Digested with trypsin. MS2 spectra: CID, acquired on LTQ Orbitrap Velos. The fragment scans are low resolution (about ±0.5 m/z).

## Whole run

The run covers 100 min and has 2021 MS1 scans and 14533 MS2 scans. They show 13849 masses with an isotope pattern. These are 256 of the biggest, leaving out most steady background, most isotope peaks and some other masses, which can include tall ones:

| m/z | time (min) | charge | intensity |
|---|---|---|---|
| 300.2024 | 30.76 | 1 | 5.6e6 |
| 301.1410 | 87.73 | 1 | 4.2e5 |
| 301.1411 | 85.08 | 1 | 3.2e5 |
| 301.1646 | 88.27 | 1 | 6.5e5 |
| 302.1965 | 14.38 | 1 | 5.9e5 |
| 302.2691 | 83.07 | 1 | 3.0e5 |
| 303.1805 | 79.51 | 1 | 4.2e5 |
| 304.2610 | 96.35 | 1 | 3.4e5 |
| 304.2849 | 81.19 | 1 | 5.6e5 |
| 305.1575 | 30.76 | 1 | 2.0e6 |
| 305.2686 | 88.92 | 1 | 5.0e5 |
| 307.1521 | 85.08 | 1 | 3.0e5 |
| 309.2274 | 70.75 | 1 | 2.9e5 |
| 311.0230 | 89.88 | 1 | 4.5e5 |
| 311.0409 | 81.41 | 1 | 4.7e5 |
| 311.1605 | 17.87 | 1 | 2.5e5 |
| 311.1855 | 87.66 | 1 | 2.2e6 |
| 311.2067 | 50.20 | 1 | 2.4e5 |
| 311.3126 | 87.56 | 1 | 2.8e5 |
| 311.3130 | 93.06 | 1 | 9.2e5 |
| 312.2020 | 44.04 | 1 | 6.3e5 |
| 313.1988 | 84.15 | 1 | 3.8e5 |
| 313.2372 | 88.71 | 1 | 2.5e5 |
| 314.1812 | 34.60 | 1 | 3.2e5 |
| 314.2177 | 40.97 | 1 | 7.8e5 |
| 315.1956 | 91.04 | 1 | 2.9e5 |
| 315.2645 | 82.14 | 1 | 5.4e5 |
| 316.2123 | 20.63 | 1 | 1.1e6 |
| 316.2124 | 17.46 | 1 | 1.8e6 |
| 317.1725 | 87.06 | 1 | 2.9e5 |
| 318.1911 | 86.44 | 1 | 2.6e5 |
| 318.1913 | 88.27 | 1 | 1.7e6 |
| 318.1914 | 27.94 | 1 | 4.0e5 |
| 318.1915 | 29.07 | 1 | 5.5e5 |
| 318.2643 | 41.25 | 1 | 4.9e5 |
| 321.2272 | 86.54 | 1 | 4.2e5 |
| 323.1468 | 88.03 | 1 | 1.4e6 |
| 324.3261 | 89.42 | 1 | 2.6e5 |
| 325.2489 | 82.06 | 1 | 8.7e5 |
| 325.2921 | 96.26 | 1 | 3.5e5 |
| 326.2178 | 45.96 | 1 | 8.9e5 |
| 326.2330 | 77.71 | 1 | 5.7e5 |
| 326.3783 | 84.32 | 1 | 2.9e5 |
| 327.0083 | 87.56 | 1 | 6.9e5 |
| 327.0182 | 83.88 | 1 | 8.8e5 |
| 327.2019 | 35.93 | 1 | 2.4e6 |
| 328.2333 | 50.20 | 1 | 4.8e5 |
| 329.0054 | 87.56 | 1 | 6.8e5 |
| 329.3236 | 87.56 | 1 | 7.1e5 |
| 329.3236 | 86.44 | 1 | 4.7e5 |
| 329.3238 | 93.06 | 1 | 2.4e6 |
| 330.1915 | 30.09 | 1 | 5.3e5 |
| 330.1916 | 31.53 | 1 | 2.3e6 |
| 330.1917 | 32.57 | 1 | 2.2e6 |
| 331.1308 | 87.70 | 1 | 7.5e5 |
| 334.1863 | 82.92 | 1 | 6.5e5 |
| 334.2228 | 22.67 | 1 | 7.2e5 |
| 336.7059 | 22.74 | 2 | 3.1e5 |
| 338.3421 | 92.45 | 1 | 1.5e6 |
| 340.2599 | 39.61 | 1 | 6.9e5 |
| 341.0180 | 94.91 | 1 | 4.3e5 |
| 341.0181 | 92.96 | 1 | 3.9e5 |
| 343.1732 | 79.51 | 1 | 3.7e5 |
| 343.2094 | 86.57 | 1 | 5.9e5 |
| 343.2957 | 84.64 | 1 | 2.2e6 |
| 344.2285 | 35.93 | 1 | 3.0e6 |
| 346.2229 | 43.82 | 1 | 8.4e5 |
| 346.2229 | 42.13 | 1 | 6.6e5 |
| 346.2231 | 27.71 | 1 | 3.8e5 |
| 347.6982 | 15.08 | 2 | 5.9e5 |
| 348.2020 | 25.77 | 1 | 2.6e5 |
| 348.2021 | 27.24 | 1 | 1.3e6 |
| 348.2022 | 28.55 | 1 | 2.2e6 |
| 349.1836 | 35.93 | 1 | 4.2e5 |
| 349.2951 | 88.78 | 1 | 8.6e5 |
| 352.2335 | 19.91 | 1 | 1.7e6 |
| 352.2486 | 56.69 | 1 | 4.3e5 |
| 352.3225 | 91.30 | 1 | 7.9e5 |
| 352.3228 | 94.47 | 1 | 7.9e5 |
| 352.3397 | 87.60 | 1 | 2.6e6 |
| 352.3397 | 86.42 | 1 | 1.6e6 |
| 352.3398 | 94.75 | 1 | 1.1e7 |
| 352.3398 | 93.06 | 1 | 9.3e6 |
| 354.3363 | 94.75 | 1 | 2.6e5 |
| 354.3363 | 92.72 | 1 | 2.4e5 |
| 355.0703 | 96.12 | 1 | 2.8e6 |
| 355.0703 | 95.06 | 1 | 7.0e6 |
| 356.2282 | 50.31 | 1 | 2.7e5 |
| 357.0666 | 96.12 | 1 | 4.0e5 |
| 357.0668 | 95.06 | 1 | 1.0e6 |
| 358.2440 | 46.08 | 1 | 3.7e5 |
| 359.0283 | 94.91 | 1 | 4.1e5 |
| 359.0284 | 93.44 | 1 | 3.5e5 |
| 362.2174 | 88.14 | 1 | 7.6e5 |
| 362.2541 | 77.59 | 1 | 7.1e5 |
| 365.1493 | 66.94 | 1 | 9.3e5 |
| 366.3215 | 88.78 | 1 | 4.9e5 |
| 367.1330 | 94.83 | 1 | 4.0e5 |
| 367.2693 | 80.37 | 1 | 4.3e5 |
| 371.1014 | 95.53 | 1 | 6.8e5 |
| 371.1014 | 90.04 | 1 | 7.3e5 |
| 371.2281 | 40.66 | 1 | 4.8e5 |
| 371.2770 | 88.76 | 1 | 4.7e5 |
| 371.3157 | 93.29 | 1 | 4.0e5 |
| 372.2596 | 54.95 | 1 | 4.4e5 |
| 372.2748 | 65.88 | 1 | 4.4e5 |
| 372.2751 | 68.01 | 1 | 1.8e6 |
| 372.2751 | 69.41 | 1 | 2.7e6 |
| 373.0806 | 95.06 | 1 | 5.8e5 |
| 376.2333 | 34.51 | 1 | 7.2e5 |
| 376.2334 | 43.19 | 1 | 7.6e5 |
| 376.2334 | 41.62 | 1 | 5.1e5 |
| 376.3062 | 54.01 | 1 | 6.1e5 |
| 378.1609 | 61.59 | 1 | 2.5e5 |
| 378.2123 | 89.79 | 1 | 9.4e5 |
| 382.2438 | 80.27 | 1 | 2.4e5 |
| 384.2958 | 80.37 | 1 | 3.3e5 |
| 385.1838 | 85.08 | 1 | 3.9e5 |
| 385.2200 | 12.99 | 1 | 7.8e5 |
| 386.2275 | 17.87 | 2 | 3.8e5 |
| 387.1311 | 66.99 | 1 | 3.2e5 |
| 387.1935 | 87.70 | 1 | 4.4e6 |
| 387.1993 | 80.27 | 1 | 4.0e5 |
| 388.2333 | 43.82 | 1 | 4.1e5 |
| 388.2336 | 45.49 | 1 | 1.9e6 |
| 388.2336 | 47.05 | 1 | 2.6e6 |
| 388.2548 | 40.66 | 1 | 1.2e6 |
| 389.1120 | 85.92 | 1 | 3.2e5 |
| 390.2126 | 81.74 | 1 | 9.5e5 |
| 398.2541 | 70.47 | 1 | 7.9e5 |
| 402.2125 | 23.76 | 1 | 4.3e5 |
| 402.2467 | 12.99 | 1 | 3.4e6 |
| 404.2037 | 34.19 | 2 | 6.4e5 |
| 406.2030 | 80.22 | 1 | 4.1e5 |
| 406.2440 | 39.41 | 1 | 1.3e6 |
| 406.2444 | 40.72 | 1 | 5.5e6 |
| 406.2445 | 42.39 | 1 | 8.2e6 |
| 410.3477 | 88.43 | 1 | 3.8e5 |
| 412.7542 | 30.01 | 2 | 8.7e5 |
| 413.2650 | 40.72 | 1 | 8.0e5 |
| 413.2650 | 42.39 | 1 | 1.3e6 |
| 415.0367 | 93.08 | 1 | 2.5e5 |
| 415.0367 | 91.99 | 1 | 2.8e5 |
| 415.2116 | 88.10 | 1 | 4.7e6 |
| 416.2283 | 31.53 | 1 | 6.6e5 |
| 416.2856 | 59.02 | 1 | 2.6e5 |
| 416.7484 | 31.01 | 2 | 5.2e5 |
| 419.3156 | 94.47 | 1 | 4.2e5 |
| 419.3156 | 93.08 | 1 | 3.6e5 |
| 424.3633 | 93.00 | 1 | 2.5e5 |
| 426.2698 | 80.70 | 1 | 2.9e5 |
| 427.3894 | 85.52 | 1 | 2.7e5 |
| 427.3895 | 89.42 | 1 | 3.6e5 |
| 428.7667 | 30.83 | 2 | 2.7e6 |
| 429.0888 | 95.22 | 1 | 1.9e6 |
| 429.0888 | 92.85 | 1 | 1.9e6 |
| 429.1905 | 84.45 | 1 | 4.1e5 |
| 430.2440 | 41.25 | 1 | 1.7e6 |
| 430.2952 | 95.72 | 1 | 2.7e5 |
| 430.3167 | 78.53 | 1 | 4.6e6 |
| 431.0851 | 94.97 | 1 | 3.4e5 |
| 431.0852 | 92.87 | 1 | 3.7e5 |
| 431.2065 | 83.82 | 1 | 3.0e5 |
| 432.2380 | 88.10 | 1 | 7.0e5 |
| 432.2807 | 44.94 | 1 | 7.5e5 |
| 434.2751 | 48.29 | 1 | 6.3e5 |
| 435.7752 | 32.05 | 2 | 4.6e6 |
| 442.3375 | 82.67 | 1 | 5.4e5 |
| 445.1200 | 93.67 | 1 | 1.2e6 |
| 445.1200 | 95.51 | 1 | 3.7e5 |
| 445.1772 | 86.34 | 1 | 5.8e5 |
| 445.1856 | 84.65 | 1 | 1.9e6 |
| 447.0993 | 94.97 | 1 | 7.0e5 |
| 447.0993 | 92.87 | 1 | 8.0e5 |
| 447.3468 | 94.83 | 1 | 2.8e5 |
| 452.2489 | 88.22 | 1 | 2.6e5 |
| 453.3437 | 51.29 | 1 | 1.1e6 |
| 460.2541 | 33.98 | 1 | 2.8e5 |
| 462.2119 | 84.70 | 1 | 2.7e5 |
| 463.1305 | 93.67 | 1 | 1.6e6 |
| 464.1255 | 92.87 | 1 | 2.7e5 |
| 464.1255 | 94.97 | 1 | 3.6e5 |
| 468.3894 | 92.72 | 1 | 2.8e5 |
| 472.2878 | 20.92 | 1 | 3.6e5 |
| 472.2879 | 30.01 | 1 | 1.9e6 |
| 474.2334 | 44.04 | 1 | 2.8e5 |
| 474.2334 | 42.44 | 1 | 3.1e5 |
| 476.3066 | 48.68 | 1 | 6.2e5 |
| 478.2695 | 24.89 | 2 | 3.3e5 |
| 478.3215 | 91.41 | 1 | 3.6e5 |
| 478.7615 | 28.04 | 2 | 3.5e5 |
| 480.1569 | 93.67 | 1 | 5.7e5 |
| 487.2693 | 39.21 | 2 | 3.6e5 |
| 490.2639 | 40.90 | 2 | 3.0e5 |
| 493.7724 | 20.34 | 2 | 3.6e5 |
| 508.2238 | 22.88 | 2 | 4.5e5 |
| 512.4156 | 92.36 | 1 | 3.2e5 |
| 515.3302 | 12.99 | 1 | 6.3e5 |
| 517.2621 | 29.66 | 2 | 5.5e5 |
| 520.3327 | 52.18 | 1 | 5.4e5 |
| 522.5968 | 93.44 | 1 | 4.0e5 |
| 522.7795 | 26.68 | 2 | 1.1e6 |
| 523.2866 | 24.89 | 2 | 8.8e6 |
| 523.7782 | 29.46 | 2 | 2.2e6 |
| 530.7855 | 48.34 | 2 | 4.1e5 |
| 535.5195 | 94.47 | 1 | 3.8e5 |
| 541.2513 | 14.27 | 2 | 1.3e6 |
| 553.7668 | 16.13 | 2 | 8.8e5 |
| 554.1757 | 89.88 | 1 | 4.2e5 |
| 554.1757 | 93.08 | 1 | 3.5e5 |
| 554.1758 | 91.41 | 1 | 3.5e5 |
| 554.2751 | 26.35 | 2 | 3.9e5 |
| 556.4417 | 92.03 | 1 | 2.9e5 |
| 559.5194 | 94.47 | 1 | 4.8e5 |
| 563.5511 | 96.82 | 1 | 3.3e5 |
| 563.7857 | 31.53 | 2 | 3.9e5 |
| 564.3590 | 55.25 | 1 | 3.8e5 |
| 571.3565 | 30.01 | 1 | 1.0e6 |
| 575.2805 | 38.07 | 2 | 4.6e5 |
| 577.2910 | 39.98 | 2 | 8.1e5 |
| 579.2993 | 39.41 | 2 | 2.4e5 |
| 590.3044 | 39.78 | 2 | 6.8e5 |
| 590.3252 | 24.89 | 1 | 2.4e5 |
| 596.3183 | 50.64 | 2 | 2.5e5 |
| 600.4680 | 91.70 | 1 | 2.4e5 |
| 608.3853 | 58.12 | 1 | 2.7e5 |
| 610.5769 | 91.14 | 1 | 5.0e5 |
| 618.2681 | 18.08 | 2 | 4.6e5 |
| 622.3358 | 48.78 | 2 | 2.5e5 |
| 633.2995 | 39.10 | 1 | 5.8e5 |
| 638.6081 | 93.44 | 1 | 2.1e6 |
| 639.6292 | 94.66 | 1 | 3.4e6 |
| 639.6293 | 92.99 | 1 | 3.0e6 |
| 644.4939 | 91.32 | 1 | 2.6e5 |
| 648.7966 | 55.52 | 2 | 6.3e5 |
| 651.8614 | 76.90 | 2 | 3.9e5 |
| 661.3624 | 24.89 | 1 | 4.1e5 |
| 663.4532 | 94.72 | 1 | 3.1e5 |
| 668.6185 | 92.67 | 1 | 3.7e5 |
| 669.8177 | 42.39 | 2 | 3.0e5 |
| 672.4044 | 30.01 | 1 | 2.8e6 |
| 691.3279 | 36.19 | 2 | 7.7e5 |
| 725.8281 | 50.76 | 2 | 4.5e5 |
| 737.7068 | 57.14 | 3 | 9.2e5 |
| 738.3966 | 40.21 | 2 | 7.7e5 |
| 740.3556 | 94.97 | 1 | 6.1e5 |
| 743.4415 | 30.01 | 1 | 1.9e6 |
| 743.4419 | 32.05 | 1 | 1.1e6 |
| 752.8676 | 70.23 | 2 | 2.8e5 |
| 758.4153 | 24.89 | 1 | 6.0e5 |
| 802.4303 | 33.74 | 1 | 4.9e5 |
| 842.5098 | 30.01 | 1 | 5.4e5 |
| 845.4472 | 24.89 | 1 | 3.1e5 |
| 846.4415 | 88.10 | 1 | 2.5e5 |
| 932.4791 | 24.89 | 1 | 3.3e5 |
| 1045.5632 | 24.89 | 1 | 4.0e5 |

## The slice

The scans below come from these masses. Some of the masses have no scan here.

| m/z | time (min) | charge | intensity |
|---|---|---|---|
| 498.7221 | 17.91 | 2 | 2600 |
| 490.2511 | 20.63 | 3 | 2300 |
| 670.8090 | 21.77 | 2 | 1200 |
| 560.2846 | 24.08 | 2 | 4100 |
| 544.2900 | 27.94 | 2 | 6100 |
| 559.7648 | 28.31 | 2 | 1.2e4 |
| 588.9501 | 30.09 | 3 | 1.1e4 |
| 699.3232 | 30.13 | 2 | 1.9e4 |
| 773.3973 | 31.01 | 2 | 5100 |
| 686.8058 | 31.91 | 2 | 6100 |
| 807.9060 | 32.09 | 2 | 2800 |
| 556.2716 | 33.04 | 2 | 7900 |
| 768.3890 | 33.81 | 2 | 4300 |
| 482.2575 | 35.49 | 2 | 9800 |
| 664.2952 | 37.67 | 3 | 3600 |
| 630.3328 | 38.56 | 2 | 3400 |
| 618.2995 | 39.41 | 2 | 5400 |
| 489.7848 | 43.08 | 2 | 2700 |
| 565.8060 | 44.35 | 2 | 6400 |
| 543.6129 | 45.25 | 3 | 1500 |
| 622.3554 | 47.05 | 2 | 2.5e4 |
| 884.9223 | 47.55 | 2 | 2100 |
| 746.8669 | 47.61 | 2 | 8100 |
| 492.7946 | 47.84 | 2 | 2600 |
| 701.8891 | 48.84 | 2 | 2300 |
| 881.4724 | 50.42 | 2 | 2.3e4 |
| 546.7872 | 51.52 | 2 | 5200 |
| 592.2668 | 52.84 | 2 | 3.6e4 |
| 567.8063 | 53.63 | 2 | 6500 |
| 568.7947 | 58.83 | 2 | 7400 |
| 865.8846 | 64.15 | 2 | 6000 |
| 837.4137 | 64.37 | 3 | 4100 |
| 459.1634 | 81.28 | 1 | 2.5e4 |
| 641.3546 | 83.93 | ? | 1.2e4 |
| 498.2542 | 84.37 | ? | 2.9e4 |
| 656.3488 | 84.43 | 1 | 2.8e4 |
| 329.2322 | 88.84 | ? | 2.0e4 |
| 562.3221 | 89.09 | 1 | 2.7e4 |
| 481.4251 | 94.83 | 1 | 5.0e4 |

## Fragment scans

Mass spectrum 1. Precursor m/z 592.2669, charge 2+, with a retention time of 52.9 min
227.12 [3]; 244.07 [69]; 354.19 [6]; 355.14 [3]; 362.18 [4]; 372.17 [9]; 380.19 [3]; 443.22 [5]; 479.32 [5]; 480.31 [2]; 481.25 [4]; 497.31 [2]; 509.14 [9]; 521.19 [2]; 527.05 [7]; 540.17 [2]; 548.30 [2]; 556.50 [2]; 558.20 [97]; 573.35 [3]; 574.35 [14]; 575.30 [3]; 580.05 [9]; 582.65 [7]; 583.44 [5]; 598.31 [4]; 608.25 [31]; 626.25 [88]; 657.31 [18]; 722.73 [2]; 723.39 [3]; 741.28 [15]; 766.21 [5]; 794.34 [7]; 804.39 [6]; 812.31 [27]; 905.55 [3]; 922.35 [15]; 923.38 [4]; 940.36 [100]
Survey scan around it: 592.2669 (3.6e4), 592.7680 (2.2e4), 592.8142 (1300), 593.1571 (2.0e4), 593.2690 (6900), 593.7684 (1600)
Ranked matches:
1) ESYFVDAQPQ - almost certain, 99%
Marked peaks:
ion	m/z
y2	244.07
y3	372.17
y4	443.22
y5	558.20
y6	657.31
y7	804.39
b3	380.19
b4	527.05
b5	626.25
b6	741.28
b7	812.31
b8	940.36
y2-17	227.12
y3-18	354.19
y5-18	540.17
b3-18	362.18
b4-18	509.14
b5-18	608.25
b6-18	723.39
b7-18	794.34
b8-18	922.35
a5	598.31

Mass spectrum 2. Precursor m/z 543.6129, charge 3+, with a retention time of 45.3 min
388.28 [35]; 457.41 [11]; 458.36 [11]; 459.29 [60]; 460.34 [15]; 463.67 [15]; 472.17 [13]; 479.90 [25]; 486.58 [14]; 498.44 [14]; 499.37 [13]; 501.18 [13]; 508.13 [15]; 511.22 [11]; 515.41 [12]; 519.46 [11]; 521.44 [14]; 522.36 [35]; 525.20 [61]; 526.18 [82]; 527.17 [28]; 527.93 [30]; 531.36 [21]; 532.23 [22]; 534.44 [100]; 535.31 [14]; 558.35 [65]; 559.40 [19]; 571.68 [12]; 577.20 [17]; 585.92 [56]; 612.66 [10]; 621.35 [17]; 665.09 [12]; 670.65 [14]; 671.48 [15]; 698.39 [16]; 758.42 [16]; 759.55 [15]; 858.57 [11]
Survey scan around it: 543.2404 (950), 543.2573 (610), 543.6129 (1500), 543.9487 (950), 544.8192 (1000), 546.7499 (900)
Ranked matches:
1) NKDDIEDQLVAVNR - almost certain, 99%
Marked peaks:
ion	m/z
y3	388.28
y4	459.29
y5	558.35
y6	671.48
y9^2+	522.36
b8^2+	479.90
b10^2+	585.92
b11^2+	621.35
y4 13C	460.34
y5 13C	559.40

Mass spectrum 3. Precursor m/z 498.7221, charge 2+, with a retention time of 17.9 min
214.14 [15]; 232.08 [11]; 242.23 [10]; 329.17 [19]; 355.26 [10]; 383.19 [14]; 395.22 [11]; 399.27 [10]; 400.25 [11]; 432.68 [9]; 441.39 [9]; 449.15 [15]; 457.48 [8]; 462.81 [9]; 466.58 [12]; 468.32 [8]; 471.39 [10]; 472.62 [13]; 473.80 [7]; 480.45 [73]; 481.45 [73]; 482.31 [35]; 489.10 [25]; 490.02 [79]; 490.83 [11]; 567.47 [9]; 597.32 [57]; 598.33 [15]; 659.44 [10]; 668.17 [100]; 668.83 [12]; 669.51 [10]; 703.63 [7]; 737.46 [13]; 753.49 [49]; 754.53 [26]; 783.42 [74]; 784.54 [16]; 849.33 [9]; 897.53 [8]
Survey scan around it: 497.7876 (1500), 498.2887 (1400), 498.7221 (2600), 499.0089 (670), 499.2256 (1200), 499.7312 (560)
Ranked matches:
1) VNDADSYGR - almost certain, 99%
Marked peaks:
ion	m/z
y2	232.08
y3	395.22
y5	597.32
y6	668.17
y7	783.42
y8	897.53
y8^2+	449.15
b2	214.14
b3	329.17
b4	400.25
b4-17	383.19
p-18^2+	490.02
y5 13C	598.33
y7 13C	784.54

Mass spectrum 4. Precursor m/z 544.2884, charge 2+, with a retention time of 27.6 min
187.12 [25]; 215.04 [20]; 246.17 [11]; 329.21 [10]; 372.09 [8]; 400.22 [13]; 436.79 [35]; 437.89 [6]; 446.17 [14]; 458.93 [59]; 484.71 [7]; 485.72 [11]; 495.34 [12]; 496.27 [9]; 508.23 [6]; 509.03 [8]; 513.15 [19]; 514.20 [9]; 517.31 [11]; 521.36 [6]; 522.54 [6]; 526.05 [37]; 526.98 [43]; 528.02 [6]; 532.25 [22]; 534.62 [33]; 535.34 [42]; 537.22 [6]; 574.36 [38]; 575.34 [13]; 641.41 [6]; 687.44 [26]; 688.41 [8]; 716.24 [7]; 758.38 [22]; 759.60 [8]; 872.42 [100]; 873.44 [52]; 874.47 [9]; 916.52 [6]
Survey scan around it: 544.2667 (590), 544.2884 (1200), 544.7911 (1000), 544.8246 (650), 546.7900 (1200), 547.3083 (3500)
Ranked matches:
1) TINAIQEAAR via the M+1 peak - highly likely, 85%
Marked peaks:
ion	m/z
y2	246.17
y4	446.17
y5	574.36
y6	687.44
y7	758.38
y8	872.42
y8^2+	436.79
b2	215.04
b3	329.21
b4	400.22
b5	513.15
b6	641.41
b5-18	495.34
a2	187.12
a4	372.09
p-18^2+	534.62
y5 13C	575.34
y6 13C	688.41
y8 13C	873.44

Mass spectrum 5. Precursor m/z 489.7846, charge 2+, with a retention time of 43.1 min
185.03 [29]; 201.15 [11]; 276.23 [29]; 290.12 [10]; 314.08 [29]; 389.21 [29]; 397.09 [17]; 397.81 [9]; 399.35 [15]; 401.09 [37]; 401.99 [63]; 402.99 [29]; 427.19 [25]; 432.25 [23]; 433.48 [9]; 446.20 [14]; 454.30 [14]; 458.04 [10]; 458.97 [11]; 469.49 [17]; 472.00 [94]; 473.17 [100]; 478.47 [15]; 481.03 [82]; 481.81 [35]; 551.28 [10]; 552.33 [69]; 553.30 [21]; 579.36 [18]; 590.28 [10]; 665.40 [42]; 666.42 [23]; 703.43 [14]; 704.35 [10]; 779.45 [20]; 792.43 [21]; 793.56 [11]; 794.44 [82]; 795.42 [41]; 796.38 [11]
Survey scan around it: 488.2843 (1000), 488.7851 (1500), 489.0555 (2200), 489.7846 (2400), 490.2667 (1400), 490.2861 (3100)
Ranked matches:
1) LAEIYLTR - almost certain, 99%
Marked peaks:
ion	m/z
y2	276.23
y3	389.21
y4	552.33
y5	665.40
y6	794.44
y6^2+	397.81
b2	185.03
b3	314.08
b4	427.19
b5	590.28
b6	703.43
p-18^2+	481.03
y4 13C	553.30
y5 13C	666.42
y6 13C	795.42

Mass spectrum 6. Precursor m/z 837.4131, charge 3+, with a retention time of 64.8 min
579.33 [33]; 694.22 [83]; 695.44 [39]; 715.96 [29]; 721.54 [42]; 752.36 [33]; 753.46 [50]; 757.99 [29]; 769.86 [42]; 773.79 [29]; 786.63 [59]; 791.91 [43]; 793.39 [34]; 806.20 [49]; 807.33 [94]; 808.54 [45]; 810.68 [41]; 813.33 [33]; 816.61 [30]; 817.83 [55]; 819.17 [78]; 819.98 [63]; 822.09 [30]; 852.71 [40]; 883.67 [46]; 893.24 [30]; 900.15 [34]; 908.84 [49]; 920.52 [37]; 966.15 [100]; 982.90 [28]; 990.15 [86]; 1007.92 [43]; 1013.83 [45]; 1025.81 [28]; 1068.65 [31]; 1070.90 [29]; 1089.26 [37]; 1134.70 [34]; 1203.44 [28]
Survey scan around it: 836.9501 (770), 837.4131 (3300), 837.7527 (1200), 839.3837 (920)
Ranked matches:
1) NAM[Oxidation]FVPHYNLN[Deamidated]ANSIIYALN[Deamidated]GR - about even, 50%
2) NAM[Oxidation]FVPHYN[Deamidated]LNANSIIYALN[Deamidated]GR - less likely, 25%
3) NAM[Oxidation]FVPHYNLNAN[Deamidated]SIIYALN[Deamidated]GR - less likely, 10%
4) NAM[Oxidation]FVPHYNLNANSIIYALN[Deamidated]GR via the M+1 peak - less likely, 5%
Marked peaks for the leading candidate:
ion	m/z
y6	694.22
y7	807.33
y8	920.52
b5	579.33
b7	813.33
b10	1203.44
b13^2+	752.36
b15^2+	852.71
b16^2+	908.84
b18^2+	1025.81

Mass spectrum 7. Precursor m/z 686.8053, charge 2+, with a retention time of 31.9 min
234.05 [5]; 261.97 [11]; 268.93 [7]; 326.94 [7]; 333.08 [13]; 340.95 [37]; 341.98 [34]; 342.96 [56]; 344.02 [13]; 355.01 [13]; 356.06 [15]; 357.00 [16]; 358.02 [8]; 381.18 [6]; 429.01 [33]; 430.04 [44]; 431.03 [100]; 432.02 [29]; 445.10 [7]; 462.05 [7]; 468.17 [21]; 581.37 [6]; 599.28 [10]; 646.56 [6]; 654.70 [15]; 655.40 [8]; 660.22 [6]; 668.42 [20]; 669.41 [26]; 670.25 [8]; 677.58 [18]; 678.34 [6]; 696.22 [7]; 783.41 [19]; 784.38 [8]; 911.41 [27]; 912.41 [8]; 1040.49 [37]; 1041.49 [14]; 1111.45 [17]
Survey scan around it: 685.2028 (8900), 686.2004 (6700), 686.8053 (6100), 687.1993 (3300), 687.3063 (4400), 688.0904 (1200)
Ranked matches:
1) M[Oxidation]NAEQSDLSFSK - almost certain, 99%
Marked peaks:
ion	m/z
y3	381.18
y4	468.17
y5	581.37
y6	696.22
y7	783.41
y8	911.41
y9	1040.49
y10	1111.45
b2	261.97
b3	333.08
b4	462.05
b4-17	445.10
b6-17	660.22
p-18^2+	677.58
y7 13C	784.38
y8 13C	912.41
y9 13C	1041.49

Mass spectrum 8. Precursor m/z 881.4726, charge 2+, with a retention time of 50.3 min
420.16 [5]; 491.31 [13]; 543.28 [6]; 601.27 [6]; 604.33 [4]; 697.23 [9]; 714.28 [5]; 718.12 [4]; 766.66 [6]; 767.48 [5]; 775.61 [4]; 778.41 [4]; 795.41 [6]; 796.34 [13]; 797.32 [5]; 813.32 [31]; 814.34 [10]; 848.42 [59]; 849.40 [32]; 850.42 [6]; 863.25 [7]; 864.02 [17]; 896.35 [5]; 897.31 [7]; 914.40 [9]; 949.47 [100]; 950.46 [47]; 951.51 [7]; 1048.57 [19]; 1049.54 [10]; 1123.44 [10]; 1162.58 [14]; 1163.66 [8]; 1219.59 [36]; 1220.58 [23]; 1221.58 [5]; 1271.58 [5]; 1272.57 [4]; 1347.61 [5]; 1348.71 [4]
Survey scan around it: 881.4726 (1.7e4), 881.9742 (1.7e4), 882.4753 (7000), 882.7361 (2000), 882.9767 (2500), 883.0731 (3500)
Ranked matches:
1) IVDSQGNVTPFIATATK - almost certain, 99%
Marked peaks:
ion	m/z
y4	420.16
y5	491.31
y6	604.33
y8	848.42
y9	949.47
y10	1048.57
y11	1162.58
y12	1219.59
y13	1347.61
b5	543.28
b7	714.28
b8	813.32
b9	914.40
b12	1271.58
y12-18^2+	601.27
b7-17	697.23
b8-18	795.41
b8-17	796.34
b9-18	896.35
b9-17	897.31
b8-17 13C	797.32
b8 13C	814.34
y8 13C	849.40
y9 13C	950.46
y10 13C	1049.54
y11 13C	1163.66
y12 13C	1220.58
b12 13C	1272.57
y13 13C	1348.71

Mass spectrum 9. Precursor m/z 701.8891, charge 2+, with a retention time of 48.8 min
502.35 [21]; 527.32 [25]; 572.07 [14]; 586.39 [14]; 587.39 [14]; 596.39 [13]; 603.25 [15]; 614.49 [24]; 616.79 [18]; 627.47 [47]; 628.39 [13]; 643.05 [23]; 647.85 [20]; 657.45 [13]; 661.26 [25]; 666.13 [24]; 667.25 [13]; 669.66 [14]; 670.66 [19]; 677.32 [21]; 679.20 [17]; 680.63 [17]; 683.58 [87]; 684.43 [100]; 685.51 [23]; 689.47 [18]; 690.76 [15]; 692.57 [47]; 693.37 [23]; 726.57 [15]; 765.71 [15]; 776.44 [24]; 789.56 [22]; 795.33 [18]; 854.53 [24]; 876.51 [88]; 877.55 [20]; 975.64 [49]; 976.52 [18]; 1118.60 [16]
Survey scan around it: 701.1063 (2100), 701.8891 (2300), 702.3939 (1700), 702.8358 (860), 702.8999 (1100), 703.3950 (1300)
Ranked matches:
1) AEKEEAMRVVLK - less likely, 30%
Marked peaks:
ion	m/z
y5	614.49
b5	587.39
y5-18	596.39
p-18^2+	692.57

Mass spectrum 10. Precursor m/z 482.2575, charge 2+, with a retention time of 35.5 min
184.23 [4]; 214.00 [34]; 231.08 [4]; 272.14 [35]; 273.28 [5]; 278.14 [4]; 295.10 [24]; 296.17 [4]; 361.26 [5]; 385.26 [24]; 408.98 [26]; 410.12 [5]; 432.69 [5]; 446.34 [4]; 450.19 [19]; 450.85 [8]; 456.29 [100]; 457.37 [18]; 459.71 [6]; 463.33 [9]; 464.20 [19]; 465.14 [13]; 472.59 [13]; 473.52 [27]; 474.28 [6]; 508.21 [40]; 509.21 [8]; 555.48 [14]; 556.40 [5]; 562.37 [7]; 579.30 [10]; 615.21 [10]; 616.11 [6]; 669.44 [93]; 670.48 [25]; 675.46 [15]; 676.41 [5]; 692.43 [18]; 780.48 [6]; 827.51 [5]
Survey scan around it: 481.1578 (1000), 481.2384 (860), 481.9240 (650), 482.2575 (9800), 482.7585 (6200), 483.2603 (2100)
Ranked matches:
1) M[Oxidation]FVGQIPR - more likely than not, 80%
Marked peaks:
ion	m/z
y2	272.14
y3	385.26
y6	669.44
y7^2+	408.98
b2	295.10
b5	579.30
b6	692.43
b2-17	278.14
b5-17	562.37
p-18^2+	473.52
y6 13C	670.48

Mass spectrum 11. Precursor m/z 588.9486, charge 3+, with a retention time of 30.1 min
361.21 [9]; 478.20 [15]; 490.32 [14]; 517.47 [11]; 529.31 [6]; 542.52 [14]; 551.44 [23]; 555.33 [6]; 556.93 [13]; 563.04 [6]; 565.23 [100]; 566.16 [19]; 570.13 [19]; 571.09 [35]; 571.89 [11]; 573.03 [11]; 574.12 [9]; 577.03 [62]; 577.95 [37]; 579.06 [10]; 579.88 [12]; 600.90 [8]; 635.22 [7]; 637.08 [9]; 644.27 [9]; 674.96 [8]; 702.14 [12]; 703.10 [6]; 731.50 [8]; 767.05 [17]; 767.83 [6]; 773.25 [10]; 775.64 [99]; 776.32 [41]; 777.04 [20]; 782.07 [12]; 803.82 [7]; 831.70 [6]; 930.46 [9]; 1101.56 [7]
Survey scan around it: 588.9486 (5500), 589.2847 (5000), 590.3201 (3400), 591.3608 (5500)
Ranked matches:
1) DSTIRVEENGVSSESR - almost certain, 99%
Marked peaks:
ion	m/z
y4	478.20
y5	565.23
y7^2+	361.21
y12^2+	674.96
y13^2+	731.50
y14^2+	782.07
b8	930.46
b10	1101.56
b10^2+	551.44
b11^2+	600.90
b5-18	555.33
b10-18^2+	542.52
b12-18^2+	635.22
b12^2+ or a6	644.27
y5 13C	566.16

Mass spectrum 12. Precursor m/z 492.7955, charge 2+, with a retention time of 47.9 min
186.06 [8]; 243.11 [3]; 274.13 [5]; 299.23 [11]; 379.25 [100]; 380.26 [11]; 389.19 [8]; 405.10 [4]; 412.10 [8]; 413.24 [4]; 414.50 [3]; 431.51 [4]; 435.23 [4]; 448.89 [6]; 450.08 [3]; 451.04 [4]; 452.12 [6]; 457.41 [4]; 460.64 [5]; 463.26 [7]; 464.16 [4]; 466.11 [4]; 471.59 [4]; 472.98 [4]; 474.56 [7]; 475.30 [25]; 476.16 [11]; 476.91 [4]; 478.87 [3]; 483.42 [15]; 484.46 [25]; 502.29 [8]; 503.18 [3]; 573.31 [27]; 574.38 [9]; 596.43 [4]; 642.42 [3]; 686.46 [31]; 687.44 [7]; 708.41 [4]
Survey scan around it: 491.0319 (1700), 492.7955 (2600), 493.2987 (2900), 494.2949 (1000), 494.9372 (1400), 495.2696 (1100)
Ranked matches:
1) QGLLAEVVR - highly likely, 95%
Marked peaks:
ion	m/z
y2	274.13
y4	502.29
y5	573.31
y6	686.46
b2	186.06
b3	299.23
b4	412.10
b5	483.42
y4 13C	503.18
y5 13C	574.38
y6 13C	687.44

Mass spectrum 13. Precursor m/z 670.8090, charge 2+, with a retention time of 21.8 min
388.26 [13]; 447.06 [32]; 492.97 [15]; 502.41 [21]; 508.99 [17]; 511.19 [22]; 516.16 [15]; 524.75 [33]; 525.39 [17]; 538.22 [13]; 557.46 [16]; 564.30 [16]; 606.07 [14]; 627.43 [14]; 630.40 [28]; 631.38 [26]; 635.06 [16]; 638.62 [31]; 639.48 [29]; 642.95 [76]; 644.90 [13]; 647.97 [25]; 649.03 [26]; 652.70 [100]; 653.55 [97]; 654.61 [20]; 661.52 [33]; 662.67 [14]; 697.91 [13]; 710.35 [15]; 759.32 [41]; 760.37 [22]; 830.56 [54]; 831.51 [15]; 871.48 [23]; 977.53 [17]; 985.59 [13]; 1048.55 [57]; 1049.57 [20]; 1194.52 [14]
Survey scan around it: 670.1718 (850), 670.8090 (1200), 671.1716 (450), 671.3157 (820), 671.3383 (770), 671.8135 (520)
Ranked matches:
1) YEAM[Oxidation]AQENLQK - almost certain, 99%
Marked peaks:
ion	m/z
y3	388.26
y4	502.41
y5	631.38
y6	759.32
y7	830.56
y8	977.53
y9	1048.55
y9^2+	524.75
b4	511.19
b6	710.35
b10	1194.52
b5-18	564.30
p-18^2+	661.52
y6 13C	760.37
y7 13C	831.51
y9 13C	1049.57

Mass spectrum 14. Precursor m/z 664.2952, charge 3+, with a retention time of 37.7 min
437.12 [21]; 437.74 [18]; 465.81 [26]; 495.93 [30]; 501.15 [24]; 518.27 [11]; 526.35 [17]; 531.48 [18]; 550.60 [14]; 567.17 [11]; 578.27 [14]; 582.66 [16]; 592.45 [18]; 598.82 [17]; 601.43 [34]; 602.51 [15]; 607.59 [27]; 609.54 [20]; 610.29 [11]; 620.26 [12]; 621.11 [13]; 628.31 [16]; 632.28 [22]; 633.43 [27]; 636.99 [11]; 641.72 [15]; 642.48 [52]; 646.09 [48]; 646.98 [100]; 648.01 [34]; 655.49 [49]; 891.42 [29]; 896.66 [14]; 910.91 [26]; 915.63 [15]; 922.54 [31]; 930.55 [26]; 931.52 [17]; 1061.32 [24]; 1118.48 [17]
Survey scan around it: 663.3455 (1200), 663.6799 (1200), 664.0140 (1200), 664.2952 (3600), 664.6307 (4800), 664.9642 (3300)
Ranked matches:
1) AQDQDEGFVAGPEQQSRE - highly likely, 85%
Marked peaks:
ion	m/z
y5	646.98
y8	930.55
y8^2+	465.81
y16^2+	896.66
b8	891.42
b9^2+	495.93
b10	1061.32
b10^2+	531.48
b11	1118.48
b17^2+	922.54
y9^2+ or y4-18	501.15
y10^2+ or b11-18^2+	550.60
y5 13C	648.01
y8 13C	931.52

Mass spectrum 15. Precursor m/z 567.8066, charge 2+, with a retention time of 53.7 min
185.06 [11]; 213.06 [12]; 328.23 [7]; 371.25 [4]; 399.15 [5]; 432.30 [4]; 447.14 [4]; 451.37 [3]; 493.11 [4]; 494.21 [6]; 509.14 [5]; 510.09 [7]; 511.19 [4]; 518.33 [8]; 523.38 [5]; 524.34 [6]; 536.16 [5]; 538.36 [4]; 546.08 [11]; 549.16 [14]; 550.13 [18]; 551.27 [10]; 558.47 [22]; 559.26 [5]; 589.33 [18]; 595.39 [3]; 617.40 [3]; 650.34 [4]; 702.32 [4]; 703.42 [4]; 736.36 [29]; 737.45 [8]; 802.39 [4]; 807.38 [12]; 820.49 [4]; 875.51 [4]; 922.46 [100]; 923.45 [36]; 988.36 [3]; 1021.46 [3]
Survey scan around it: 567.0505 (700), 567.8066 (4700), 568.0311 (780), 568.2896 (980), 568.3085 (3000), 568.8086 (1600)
Ranked matches:
1) LVDAFAEELK - almost certain, 99%
Marked peaks:
ion	m/z
y4	518.33
y5	589.33
y6	736.36
y7	807.38
y8	922.46
y9	1021.46
b2	213.06
b3	328.23
b4	399.15
b6	617.40
b8	875.51
b9	988.36
a2	185.06
y6 13C	737.45
y8 13C	923.45

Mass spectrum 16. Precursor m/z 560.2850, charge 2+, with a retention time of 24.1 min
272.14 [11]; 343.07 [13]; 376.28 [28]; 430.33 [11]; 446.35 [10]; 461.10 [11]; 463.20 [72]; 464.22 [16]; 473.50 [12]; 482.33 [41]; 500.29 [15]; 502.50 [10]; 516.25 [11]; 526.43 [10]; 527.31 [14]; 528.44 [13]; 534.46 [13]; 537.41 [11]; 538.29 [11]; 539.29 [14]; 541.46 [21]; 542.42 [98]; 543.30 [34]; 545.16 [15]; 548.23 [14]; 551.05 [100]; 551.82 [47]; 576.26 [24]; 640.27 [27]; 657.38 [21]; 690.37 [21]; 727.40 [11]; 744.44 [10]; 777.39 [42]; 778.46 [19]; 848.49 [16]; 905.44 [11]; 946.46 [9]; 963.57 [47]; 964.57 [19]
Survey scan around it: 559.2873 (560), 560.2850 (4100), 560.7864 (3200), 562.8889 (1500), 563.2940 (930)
Ranked matches:
1) GVDASNLSTQK - almost certain, 99%
Marked peaks:
ion	m/z
y3	376.28
y4	463.20
y5	576.26
y6	690.37
y7	777.39
y8	848.49
y9	963.57
y9^2+	482.33
b3	272.14
b4	343.07
b5	430.33
b7	657.38
b8	744.44
y9-17	946.46
b7-17	640.27
b8-17	727.40
p-18^2+	551.05
y4 13C	464.22
y7 13C	778.46
y9 13C	964.57

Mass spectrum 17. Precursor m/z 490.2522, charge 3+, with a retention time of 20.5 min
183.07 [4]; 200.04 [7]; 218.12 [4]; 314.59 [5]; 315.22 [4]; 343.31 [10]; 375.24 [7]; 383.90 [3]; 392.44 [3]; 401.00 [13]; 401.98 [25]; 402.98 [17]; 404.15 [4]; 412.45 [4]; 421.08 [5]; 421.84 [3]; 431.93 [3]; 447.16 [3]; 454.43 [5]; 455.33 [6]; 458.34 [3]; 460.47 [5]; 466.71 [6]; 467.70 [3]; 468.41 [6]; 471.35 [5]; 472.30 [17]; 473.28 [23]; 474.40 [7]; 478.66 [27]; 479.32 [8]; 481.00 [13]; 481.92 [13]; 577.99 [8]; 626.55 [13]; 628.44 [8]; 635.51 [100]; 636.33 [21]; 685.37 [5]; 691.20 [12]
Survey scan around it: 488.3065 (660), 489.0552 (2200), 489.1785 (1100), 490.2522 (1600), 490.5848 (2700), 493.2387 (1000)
Ranked matches:
1) AQDRPSEGPALEAK - almost certain, 99%
Marked peaks:
ion	m/z
y2	218.12
y4	460.47
y6	628.44
y7	685.37
y7^2+	343.31
y11^2+	577.99
y12^2+	635.51
b3	315.22
b4	471.35
b12^2+ or y12-18^2+	626.55

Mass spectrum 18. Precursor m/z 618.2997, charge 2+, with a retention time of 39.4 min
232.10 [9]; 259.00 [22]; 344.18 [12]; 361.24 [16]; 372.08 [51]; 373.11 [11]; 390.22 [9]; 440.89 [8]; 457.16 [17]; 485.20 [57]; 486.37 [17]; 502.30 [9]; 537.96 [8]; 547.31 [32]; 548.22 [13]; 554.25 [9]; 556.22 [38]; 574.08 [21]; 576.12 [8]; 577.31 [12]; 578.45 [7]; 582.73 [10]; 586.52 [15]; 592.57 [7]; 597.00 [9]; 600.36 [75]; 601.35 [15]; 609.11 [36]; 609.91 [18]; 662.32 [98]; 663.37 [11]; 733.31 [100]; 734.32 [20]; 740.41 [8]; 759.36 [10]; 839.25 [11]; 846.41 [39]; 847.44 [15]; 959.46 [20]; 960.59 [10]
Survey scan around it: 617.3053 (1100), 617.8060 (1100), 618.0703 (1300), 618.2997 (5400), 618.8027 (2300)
Ranked matches:
1) EM[Oxidation]ILADSVEGR - almost certain, 99%
Marked peaks:
ion	m/z
y2	232.10
y3	361.24
y5	547.31
y6	662.32
y7	733.31
y8	846.41
y9	959.46
y10^2+	554.25
b3	390.22
y3-17	344.18
b2-18	259.00
b3-18	372.08
b4-18	485.20
b5-18	556.22
p-18^2+	609.11
b3-18 13C	373.11
b4-18 13C	486.37
y5 13C	548.22
y6 13C	663.37
y7 13C	734.32
y8 13C	847.44
y9 13C	960.59

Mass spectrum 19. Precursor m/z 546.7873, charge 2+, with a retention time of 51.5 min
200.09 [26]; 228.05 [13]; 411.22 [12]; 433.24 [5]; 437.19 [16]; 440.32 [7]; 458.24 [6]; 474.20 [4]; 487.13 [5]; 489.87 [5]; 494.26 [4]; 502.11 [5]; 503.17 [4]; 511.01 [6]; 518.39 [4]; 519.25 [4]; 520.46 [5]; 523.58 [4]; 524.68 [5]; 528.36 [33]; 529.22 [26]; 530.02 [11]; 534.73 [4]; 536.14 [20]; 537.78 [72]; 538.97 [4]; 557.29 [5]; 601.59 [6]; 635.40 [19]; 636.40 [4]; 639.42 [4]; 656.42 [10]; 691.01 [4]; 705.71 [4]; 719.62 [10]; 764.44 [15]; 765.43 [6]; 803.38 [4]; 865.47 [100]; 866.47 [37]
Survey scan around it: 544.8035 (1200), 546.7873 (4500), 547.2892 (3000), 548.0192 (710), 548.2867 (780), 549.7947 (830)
Ranked matches:
1) NITEVVFDR - almost certain, 99%
Marked peaks:
ion	m/z
y3	437.19
y4	536.14
y5	635.40
y6	764.44
y7	865.47
y7^2+	433.24
y8^2+	489.87
b2	228.05
b4	458.24
b5	557.29
b6	656.42
b7	803.38
y4-18	518.39
y4-17	519.25
b4-18	440.32
b6-17	639.42
a2	200.09
p-18^2+	537.78
y5 13C	636.40
y6 13C	765.43
y7 13C	866.47

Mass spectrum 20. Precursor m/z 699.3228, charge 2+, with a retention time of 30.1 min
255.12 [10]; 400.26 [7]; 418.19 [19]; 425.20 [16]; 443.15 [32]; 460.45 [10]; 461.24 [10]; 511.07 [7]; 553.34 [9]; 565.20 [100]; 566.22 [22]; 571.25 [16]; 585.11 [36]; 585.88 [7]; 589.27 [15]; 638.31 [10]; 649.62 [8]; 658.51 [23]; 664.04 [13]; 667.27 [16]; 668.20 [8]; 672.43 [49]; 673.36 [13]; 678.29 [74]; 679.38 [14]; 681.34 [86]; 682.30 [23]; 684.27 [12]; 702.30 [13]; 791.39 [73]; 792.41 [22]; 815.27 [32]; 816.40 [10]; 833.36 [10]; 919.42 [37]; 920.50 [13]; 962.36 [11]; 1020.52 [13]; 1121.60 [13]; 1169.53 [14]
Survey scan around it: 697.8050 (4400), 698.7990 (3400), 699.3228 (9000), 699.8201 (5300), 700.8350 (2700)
Ranked matches:
1) EM[Oxidation]TTQLIM[Oxidation]NER - almost certain, 99%
Marked peaks:
ion	m/z
y3	418.19
y4	565.20
y5	678.29
y6	791.39
y7	919.42
y7^2+	460.45
y8	1020.52
y8^2+	511.07
y9	1121.60
b7	833.36
y3-18	400.26
b4-18	461.24
b5-18	589.27
b6-18	702.30
b8-18	962.36
y4 13C	566.22
y5 13C	679.38
y6 13C	792.41
y7 13C	920.50

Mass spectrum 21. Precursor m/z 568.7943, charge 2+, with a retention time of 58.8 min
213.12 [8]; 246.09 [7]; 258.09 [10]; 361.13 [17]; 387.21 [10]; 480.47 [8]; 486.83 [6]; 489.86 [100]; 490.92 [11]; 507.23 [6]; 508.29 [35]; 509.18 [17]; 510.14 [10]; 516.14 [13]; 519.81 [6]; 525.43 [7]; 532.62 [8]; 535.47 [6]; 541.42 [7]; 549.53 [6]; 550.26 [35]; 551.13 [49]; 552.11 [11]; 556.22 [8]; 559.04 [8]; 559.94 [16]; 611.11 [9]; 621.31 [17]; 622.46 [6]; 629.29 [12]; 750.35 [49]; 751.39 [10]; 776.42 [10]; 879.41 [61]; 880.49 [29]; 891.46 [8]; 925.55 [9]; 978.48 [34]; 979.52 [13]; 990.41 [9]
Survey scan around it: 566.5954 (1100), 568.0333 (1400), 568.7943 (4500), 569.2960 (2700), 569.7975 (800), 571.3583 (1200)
Ranked matches:
1) SAVEEIFDVK - almost certain, 99%
Marked peaks:
ion	m/z
y2	246.09
y3	361.13
y4	508.29
y5	621.31
y6	750.35
y7	879.41
y8	978.48
y8^2+	489.86
y9^2+	525.43
b3	258.09
b4	387.21
b5	516.14
b6	629.29
b7	776.42
b8	891.46
b9	990.41
p-18^2+	559.94
y5 13C	622.46
y6 13C	751.39
y7 13C	880.49
y8 13C	979.52

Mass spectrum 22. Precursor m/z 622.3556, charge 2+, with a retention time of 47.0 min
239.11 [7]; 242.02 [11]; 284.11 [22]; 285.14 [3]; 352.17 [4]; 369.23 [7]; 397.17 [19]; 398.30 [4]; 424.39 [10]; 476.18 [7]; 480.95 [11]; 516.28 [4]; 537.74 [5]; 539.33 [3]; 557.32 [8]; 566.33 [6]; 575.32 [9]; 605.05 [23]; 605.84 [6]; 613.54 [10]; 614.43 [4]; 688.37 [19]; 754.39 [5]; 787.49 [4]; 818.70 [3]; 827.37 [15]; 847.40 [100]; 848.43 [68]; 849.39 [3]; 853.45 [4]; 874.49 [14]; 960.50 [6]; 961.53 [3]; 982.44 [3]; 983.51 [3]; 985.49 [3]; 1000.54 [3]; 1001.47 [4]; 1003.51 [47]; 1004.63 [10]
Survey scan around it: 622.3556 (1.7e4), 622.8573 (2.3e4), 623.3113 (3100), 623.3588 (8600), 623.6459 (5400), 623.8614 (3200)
Ranked matches: unidentified

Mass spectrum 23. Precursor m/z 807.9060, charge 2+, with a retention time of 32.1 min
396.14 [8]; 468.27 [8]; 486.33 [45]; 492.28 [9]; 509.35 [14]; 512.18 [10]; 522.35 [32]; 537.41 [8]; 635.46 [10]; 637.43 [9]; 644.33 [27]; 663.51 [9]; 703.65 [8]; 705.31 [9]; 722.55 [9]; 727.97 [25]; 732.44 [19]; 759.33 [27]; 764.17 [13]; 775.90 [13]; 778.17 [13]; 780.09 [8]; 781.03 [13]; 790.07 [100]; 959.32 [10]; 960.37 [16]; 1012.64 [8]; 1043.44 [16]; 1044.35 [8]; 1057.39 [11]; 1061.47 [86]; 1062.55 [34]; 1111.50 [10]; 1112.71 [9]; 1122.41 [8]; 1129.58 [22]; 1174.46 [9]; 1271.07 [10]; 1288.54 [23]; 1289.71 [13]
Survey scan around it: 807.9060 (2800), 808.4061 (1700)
Ranked matches:
1) VAGVNITSNDGTPGGGAK - highly likely, 90%
Marked peaks:
ion	m/z
y6	486.33
y8	644.33
y9	759.33
y11	960.37
y12	1061.47
y13	1174.46
y14	1288.54
b12	1129.58
y6-18	468.27
y12-18	1043.44
y12-18^2+	522.35
b6-17	537.41
b7-18	637.43
b12-18	1111.50
y12-18 13C	1044.35
y12 13C	1062.55
y14 13C	1289.71

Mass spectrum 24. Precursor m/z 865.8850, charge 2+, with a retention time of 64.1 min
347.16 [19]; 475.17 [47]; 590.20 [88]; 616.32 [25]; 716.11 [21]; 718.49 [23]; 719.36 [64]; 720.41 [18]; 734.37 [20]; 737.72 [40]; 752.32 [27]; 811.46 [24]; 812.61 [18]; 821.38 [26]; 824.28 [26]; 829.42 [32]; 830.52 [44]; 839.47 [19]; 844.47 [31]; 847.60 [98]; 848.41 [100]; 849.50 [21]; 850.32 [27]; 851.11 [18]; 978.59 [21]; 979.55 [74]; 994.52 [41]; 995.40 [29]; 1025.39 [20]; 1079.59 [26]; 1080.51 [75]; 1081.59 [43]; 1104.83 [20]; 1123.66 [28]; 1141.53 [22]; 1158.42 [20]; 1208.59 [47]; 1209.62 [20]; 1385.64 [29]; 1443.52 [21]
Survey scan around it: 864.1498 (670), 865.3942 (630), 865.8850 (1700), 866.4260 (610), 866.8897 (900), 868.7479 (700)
Ranked matches:
1) SSNSFQTLFEN[Deamidated]QN[Deamidated]GR - more likely than not, 70%
2) SSNSFQTLFEN[Deamidated]Q[Deamidated]NGR - less likely, 15%
3) SSNSFQTLFENQ[Deamidated]N[Deamidated]GR - less likely, 10%
Marked peaks for the leading candidate:
ion	m/z
y3	347.16
y4	475.17
y5	590.20
y6	719.36
y8	979.55
y9	1080.51
y10	1208.59
b7	752.32
b10	1141.53
b7-18	734.37
b9-18	994.52
b10-18	1123.66
y6 13C	720.41
b9-18 13C	995.40
y9 13C	1081.59
y10 13C	1209.62

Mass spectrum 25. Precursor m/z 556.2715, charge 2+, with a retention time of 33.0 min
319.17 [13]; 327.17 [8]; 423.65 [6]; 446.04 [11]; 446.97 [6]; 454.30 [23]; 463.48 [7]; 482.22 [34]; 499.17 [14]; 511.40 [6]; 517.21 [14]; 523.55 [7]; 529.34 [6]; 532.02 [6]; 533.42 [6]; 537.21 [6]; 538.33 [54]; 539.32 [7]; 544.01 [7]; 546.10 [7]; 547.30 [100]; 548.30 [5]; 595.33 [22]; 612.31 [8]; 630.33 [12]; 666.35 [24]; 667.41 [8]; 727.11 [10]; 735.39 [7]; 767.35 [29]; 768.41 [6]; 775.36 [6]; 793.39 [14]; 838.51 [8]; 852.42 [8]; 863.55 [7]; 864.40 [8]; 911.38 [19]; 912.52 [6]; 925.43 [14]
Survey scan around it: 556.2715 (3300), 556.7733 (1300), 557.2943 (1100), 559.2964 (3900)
Ranked matches:
1) DASATAIYGSR - highly likely, 95%
Marked peaks:
ion	m/z
y3	319.17
y4	482.22
y5	595.33
y6	666.35
y7	767.35
y8	838.51
y9	925.43
y9^2+	463.48
b5	446.04
b6	517.21
b7	630.33
b8	793.39
y9-18^2+	454.30
b4-18	327.17
b6-18	499.17
b7-18	612.31
b8-18	775.36
p-18^2+	547.30
y6 13C	667.41
y7 13C	768.41

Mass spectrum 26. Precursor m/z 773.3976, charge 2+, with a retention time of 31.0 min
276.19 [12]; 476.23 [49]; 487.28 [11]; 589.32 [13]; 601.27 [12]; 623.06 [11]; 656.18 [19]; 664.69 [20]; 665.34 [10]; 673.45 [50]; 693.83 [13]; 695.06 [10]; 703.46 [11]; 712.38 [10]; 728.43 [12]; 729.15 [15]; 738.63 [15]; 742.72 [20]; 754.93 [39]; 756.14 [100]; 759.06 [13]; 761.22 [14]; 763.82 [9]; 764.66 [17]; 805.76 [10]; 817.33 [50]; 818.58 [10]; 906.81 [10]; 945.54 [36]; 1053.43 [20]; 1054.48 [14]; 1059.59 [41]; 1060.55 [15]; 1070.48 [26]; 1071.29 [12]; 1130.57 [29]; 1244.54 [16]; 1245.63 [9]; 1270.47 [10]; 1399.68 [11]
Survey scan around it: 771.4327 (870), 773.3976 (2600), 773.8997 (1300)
Ranked matches:
1) SLTNANQNNISIEK - almost certain, 99%
Marked peaks:
ion	m/z
y2	276.19
y4	476.23
y5	589.32
y6	703.46
y7	817.33
y8	945.54
y9	1059.59
y10	1130.57
y11	1244.54
y11^2+	623.06
y12^2+	673.45
b5	487.28
b6	601.27
b7	729.15
b10	1070.48
b12	1270.47
b13	1399.68
b7-17	712.38
b10-17	1053.43
p-18^2+	764.66
b10-17 13C	1054.48
y9 13C	1060.55
b10 13C	1071.29
y11 13C	1245.63

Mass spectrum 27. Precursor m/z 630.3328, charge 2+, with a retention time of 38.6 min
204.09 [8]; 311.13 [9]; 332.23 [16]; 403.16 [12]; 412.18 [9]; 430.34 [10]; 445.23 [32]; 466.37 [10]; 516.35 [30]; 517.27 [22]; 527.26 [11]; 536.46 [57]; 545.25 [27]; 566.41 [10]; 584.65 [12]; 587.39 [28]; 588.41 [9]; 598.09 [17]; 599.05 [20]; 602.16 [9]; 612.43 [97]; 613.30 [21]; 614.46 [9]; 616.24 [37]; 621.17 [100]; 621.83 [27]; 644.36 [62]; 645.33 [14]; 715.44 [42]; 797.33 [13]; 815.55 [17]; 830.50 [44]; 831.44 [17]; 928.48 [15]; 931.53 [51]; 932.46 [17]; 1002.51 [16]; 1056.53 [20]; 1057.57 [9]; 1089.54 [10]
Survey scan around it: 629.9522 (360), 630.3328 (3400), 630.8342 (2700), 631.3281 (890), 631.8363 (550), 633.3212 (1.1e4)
Ranked matches:
1) GLSATDAGAALQGK - almost certain, 99%
Marked peaks:
ion	m/z
y2	204.09
y3	332.23
y4	445.23
y5	516.35
y6	587.39
y7	644.36
y8	715.44
y9	830.50
y10	931.53
y10^2+	466.37
y11	1002.51
y12	1089.54
b5	430.34
b6	545.25
b7	616.24
b10	815.55
b11	928.48
b12	1056.53
y12-18^2+	536.46
b4-18	311.13
b5-18	412.18
b6-18	527.26
b10-18	797.33
p-18^2+	621.17
y6 13C	588.41
y7 13C	645.33
y9 13C	831.44
y10 13C	932.46
b12 13C	1057.57

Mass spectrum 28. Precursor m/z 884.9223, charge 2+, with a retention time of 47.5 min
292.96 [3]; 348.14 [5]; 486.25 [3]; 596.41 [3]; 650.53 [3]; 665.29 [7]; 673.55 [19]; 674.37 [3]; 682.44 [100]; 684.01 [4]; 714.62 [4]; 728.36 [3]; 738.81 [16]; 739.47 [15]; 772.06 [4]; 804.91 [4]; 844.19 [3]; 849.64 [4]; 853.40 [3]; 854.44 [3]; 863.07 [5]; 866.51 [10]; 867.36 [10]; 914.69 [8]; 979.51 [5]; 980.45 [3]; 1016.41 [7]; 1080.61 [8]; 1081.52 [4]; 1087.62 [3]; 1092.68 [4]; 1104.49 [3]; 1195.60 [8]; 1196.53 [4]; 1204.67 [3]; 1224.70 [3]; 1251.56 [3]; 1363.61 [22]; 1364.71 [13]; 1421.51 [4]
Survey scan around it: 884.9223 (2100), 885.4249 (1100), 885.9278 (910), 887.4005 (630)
Ranked matches:
1) EYLPADTNSLM[Oxidation]AVSNK - almost certain, 99%
Marked peaks:
ion	m/z
y3	348.14
y6	665.29
y9	979.51
y10	1080.61
y11	1195.60
y13	1363.61
y13^2+	682.44
y14^2+	738.81
b2	292.96
b10	1104.49
b11	1251.56
b13	1421.51
y13-18^2+	673.55
b10-17	1087.62
y9 13C	980.45
y10 13C	1081.52
y11 13C	1196.53
y13 13C	1364.71

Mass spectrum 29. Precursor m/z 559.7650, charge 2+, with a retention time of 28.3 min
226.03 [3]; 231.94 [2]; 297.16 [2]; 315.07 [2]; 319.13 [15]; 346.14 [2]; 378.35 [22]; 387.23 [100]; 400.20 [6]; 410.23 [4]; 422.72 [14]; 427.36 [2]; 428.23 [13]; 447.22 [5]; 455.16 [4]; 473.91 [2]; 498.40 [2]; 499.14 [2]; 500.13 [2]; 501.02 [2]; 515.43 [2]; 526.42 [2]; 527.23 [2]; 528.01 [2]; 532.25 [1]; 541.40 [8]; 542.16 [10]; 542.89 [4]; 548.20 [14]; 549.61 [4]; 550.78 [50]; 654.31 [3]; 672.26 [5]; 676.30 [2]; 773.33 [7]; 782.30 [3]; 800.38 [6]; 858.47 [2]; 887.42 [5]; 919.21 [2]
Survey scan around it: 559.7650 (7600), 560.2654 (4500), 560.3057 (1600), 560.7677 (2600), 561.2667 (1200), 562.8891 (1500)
Ranked matches:
1) [Gln->pyro-Glu]-QYAPQTQSGR - almost certain, 99%
Marked peaks:
ion	m/z
y3	319.13
y4	447.22
y5	548.20
y6	676.30
y7	773.33
y7^2+	387.23
y8^2+	422.72
b3	346.14
b6	672.26
b7	800.38
b8	887.42
y7-18^2+	378.35
b6-18	654.31
b7-18	782.30
p-18^2+	550.78

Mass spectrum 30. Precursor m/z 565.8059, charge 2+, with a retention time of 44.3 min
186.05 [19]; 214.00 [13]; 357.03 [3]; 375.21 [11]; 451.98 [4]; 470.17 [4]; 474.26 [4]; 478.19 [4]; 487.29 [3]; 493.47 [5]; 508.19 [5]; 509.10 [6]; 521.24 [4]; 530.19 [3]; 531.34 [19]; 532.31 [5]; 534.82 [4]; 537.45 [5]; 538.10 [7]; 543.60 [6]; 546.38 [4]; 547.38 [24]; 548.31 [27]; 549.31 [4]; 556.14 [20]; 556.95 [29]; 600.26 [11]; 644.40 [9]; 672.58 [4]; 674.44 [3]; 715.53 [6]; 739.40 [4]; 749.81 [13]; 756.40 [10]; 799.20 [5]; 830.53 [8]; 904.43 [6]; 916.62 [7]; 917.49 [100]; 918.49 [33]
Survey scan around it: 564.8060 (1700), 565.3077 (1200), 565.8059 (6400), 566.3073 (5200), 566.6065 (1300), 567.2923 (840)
Ranked matches:
1) NVSDALGVEVK - almost certain, 99%
Marked peaks:
ion	m/z
y3	375.21
y4	474.26
y5	531.34
y6	644.40
y7	715.53
y8	830.53
y9	917.49
b2	214.00
b5	487.29
b6	600.26
b8	756.40
b5-17	470.17
b8-17	739.40
a2	186.05
p-18^2+	556.95
y5 13C	532.31
y9 13C	918.49

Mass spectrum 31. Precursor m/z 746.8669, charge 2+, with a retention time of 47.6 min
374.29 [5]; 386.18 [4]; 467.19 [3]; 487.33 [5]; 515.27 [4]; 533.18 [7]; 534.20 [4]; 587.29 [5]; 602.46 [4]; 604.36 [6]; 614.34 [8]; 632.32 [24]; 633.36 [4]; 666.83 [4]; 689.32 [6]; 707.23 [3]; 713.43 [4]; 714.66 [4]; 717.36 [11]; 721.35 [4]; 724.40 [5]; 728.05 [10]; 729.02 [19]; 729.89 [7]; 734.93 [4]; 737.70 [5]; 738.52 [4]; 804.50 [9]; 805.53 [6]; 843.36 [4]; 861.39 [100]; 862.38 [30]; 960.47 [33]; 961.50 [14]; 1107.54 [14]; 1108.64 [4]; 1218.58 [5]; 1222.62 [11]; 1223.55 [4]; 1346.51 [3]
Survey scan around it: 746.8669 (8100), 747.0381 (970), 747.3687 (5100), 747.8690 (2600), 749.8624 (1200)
Ranked matches:
1) AAGADFVGSDDLVQK - almost certain, 99%
Marked peaks:
ion	m/z
y3	374.29
y4	487.33
y5	602.46
y6	717.36
y7	804.50
y8	861.39
y9	960.47
y10	1107.54
y11	1222.62
b5	386.18
b6	533.18
b7	632.32
b8	689.32
b13	1218.58
b14	1346.51
y8-18	843.36
y13-18^2+	666.83
b6-18	515.27
b7-18	614.34
a7	604.36
b7 13C	633.36
y8 13C	862.38
y9 13C	961.50
y10 13C	1108.64
y11 13C	1223.55

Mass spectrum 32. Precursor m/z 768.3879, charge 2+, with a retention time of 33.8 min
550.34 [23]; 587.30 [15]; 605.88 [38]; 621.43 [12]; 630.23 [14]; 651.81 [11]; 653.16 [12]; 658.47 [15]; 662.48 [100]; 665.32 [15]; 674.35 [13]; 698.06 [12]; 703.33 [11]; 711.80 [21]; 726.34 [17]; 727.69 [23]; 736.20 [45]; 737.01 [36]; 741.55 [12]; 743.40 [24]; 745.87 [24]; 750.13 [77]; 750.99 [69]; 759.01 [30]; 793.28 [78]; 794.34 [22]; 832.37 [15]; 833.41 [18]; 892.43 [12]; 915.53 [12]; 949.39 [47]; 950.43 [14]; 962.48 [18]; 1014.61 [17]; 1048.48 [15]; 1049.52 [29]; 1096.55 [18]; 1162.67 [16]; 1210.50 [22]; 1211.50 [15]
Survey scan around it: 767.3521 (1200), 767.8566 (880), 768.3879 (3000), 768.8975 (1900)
Ranked matches:
1) IVLNM[Oxidation]GVGDATTNSK - almost certain, 99%
Marked peaks:
ion	m/z
y5	550.34
y6	621.43
y7	736.20
y8	793.28
y9	892.43
y10	949.39
y11	1096.55
y12	1210.50
y12^2+	605.88
y13^2+	662.48
y14^2+	711.80
b5	587.30
b7	743.40
b9	915.53
b7-17	726.34
y8 13C	794.34
y10 13C	950.43
y12 13C	1211.50

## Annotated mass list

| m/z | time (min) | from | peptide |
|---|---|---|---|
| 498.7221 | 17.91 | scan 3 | VNDADSYGR |
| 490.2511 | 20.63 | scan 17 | AQDRPSEGPALEAK |
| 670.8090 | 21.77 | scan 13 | YEAM[Oxidation]AQENLQK |
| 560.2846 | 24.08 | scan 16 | GVDASNLSTQK |
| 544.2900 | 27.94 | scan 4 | TINAIQEAAR via the M+1 peak |
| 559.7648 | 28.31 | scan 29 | [Gln->pyro-Glu]-QYAPQTQSGR |
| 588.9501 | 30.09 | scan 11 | DSTIRVEENGVSSESR |
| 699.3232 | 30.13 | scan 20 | EM[Oxidation]TTQLIM[Oxidation]NER |
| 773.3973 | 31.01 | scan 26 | SLTNANQNNISIEK |
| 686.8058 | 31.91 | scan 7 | M[Oxidation]NAEQSDLSFSK |
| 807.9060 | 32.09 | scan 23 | VAGVNITSNDGTPGGGAK |
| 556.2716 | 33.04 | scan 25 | DASATAIYGSR |
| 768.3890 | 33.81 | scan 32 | IVLNM[Oxidation]GVGDATTNSK |
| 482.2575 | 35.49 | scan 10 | M[Oxidation]FVGQIPR (uncertain) |
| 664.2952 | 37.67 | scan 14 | AQDQDEGFVAGPEQQSRE |
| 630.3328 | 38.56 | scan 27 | GLSATDAGAALQGK |
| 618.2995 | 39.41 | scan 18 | EM[Oxidation]ILADSVEGR |
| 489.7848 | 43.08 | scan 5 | LAEIYLTR |
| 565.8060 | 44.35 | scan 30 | NVSDALGVEVK |
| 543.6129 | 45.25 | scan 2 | NKDDIEDQLVAVNR |
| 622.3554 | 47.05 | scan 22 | unlabelled |
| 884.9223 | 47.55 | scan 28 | EYLPADTNSLM[Oxidation]AVSNK |
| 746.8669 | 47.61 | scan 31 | AAGADFVGSDDLVQK |
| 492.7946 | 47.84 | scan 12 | QGLLAEVVR |
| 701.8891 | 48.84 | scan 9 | AEKEEAMRVVLK (only a guess) |
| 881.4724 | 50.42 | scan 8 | IVDSQGNVTPFIATATK |
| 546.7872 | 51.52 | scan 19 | NITEVVFDR |
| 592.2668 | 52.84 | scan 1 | ESYFVDAQPQ |
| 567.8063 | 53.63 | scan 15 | LVDAFAEELK |
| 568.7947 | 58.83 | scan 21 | SAVEEIFDVK |
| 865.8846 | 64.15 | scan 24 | SSNSFQTLFEN[Deamidated]QN[Deamidated]GR (site uncertain) |
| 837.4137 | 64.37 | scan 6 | NAM[Oxidation]FVPHYNLN[Deamidated]ANSIIYALN[Deamidated]GR (modification uncertain) |
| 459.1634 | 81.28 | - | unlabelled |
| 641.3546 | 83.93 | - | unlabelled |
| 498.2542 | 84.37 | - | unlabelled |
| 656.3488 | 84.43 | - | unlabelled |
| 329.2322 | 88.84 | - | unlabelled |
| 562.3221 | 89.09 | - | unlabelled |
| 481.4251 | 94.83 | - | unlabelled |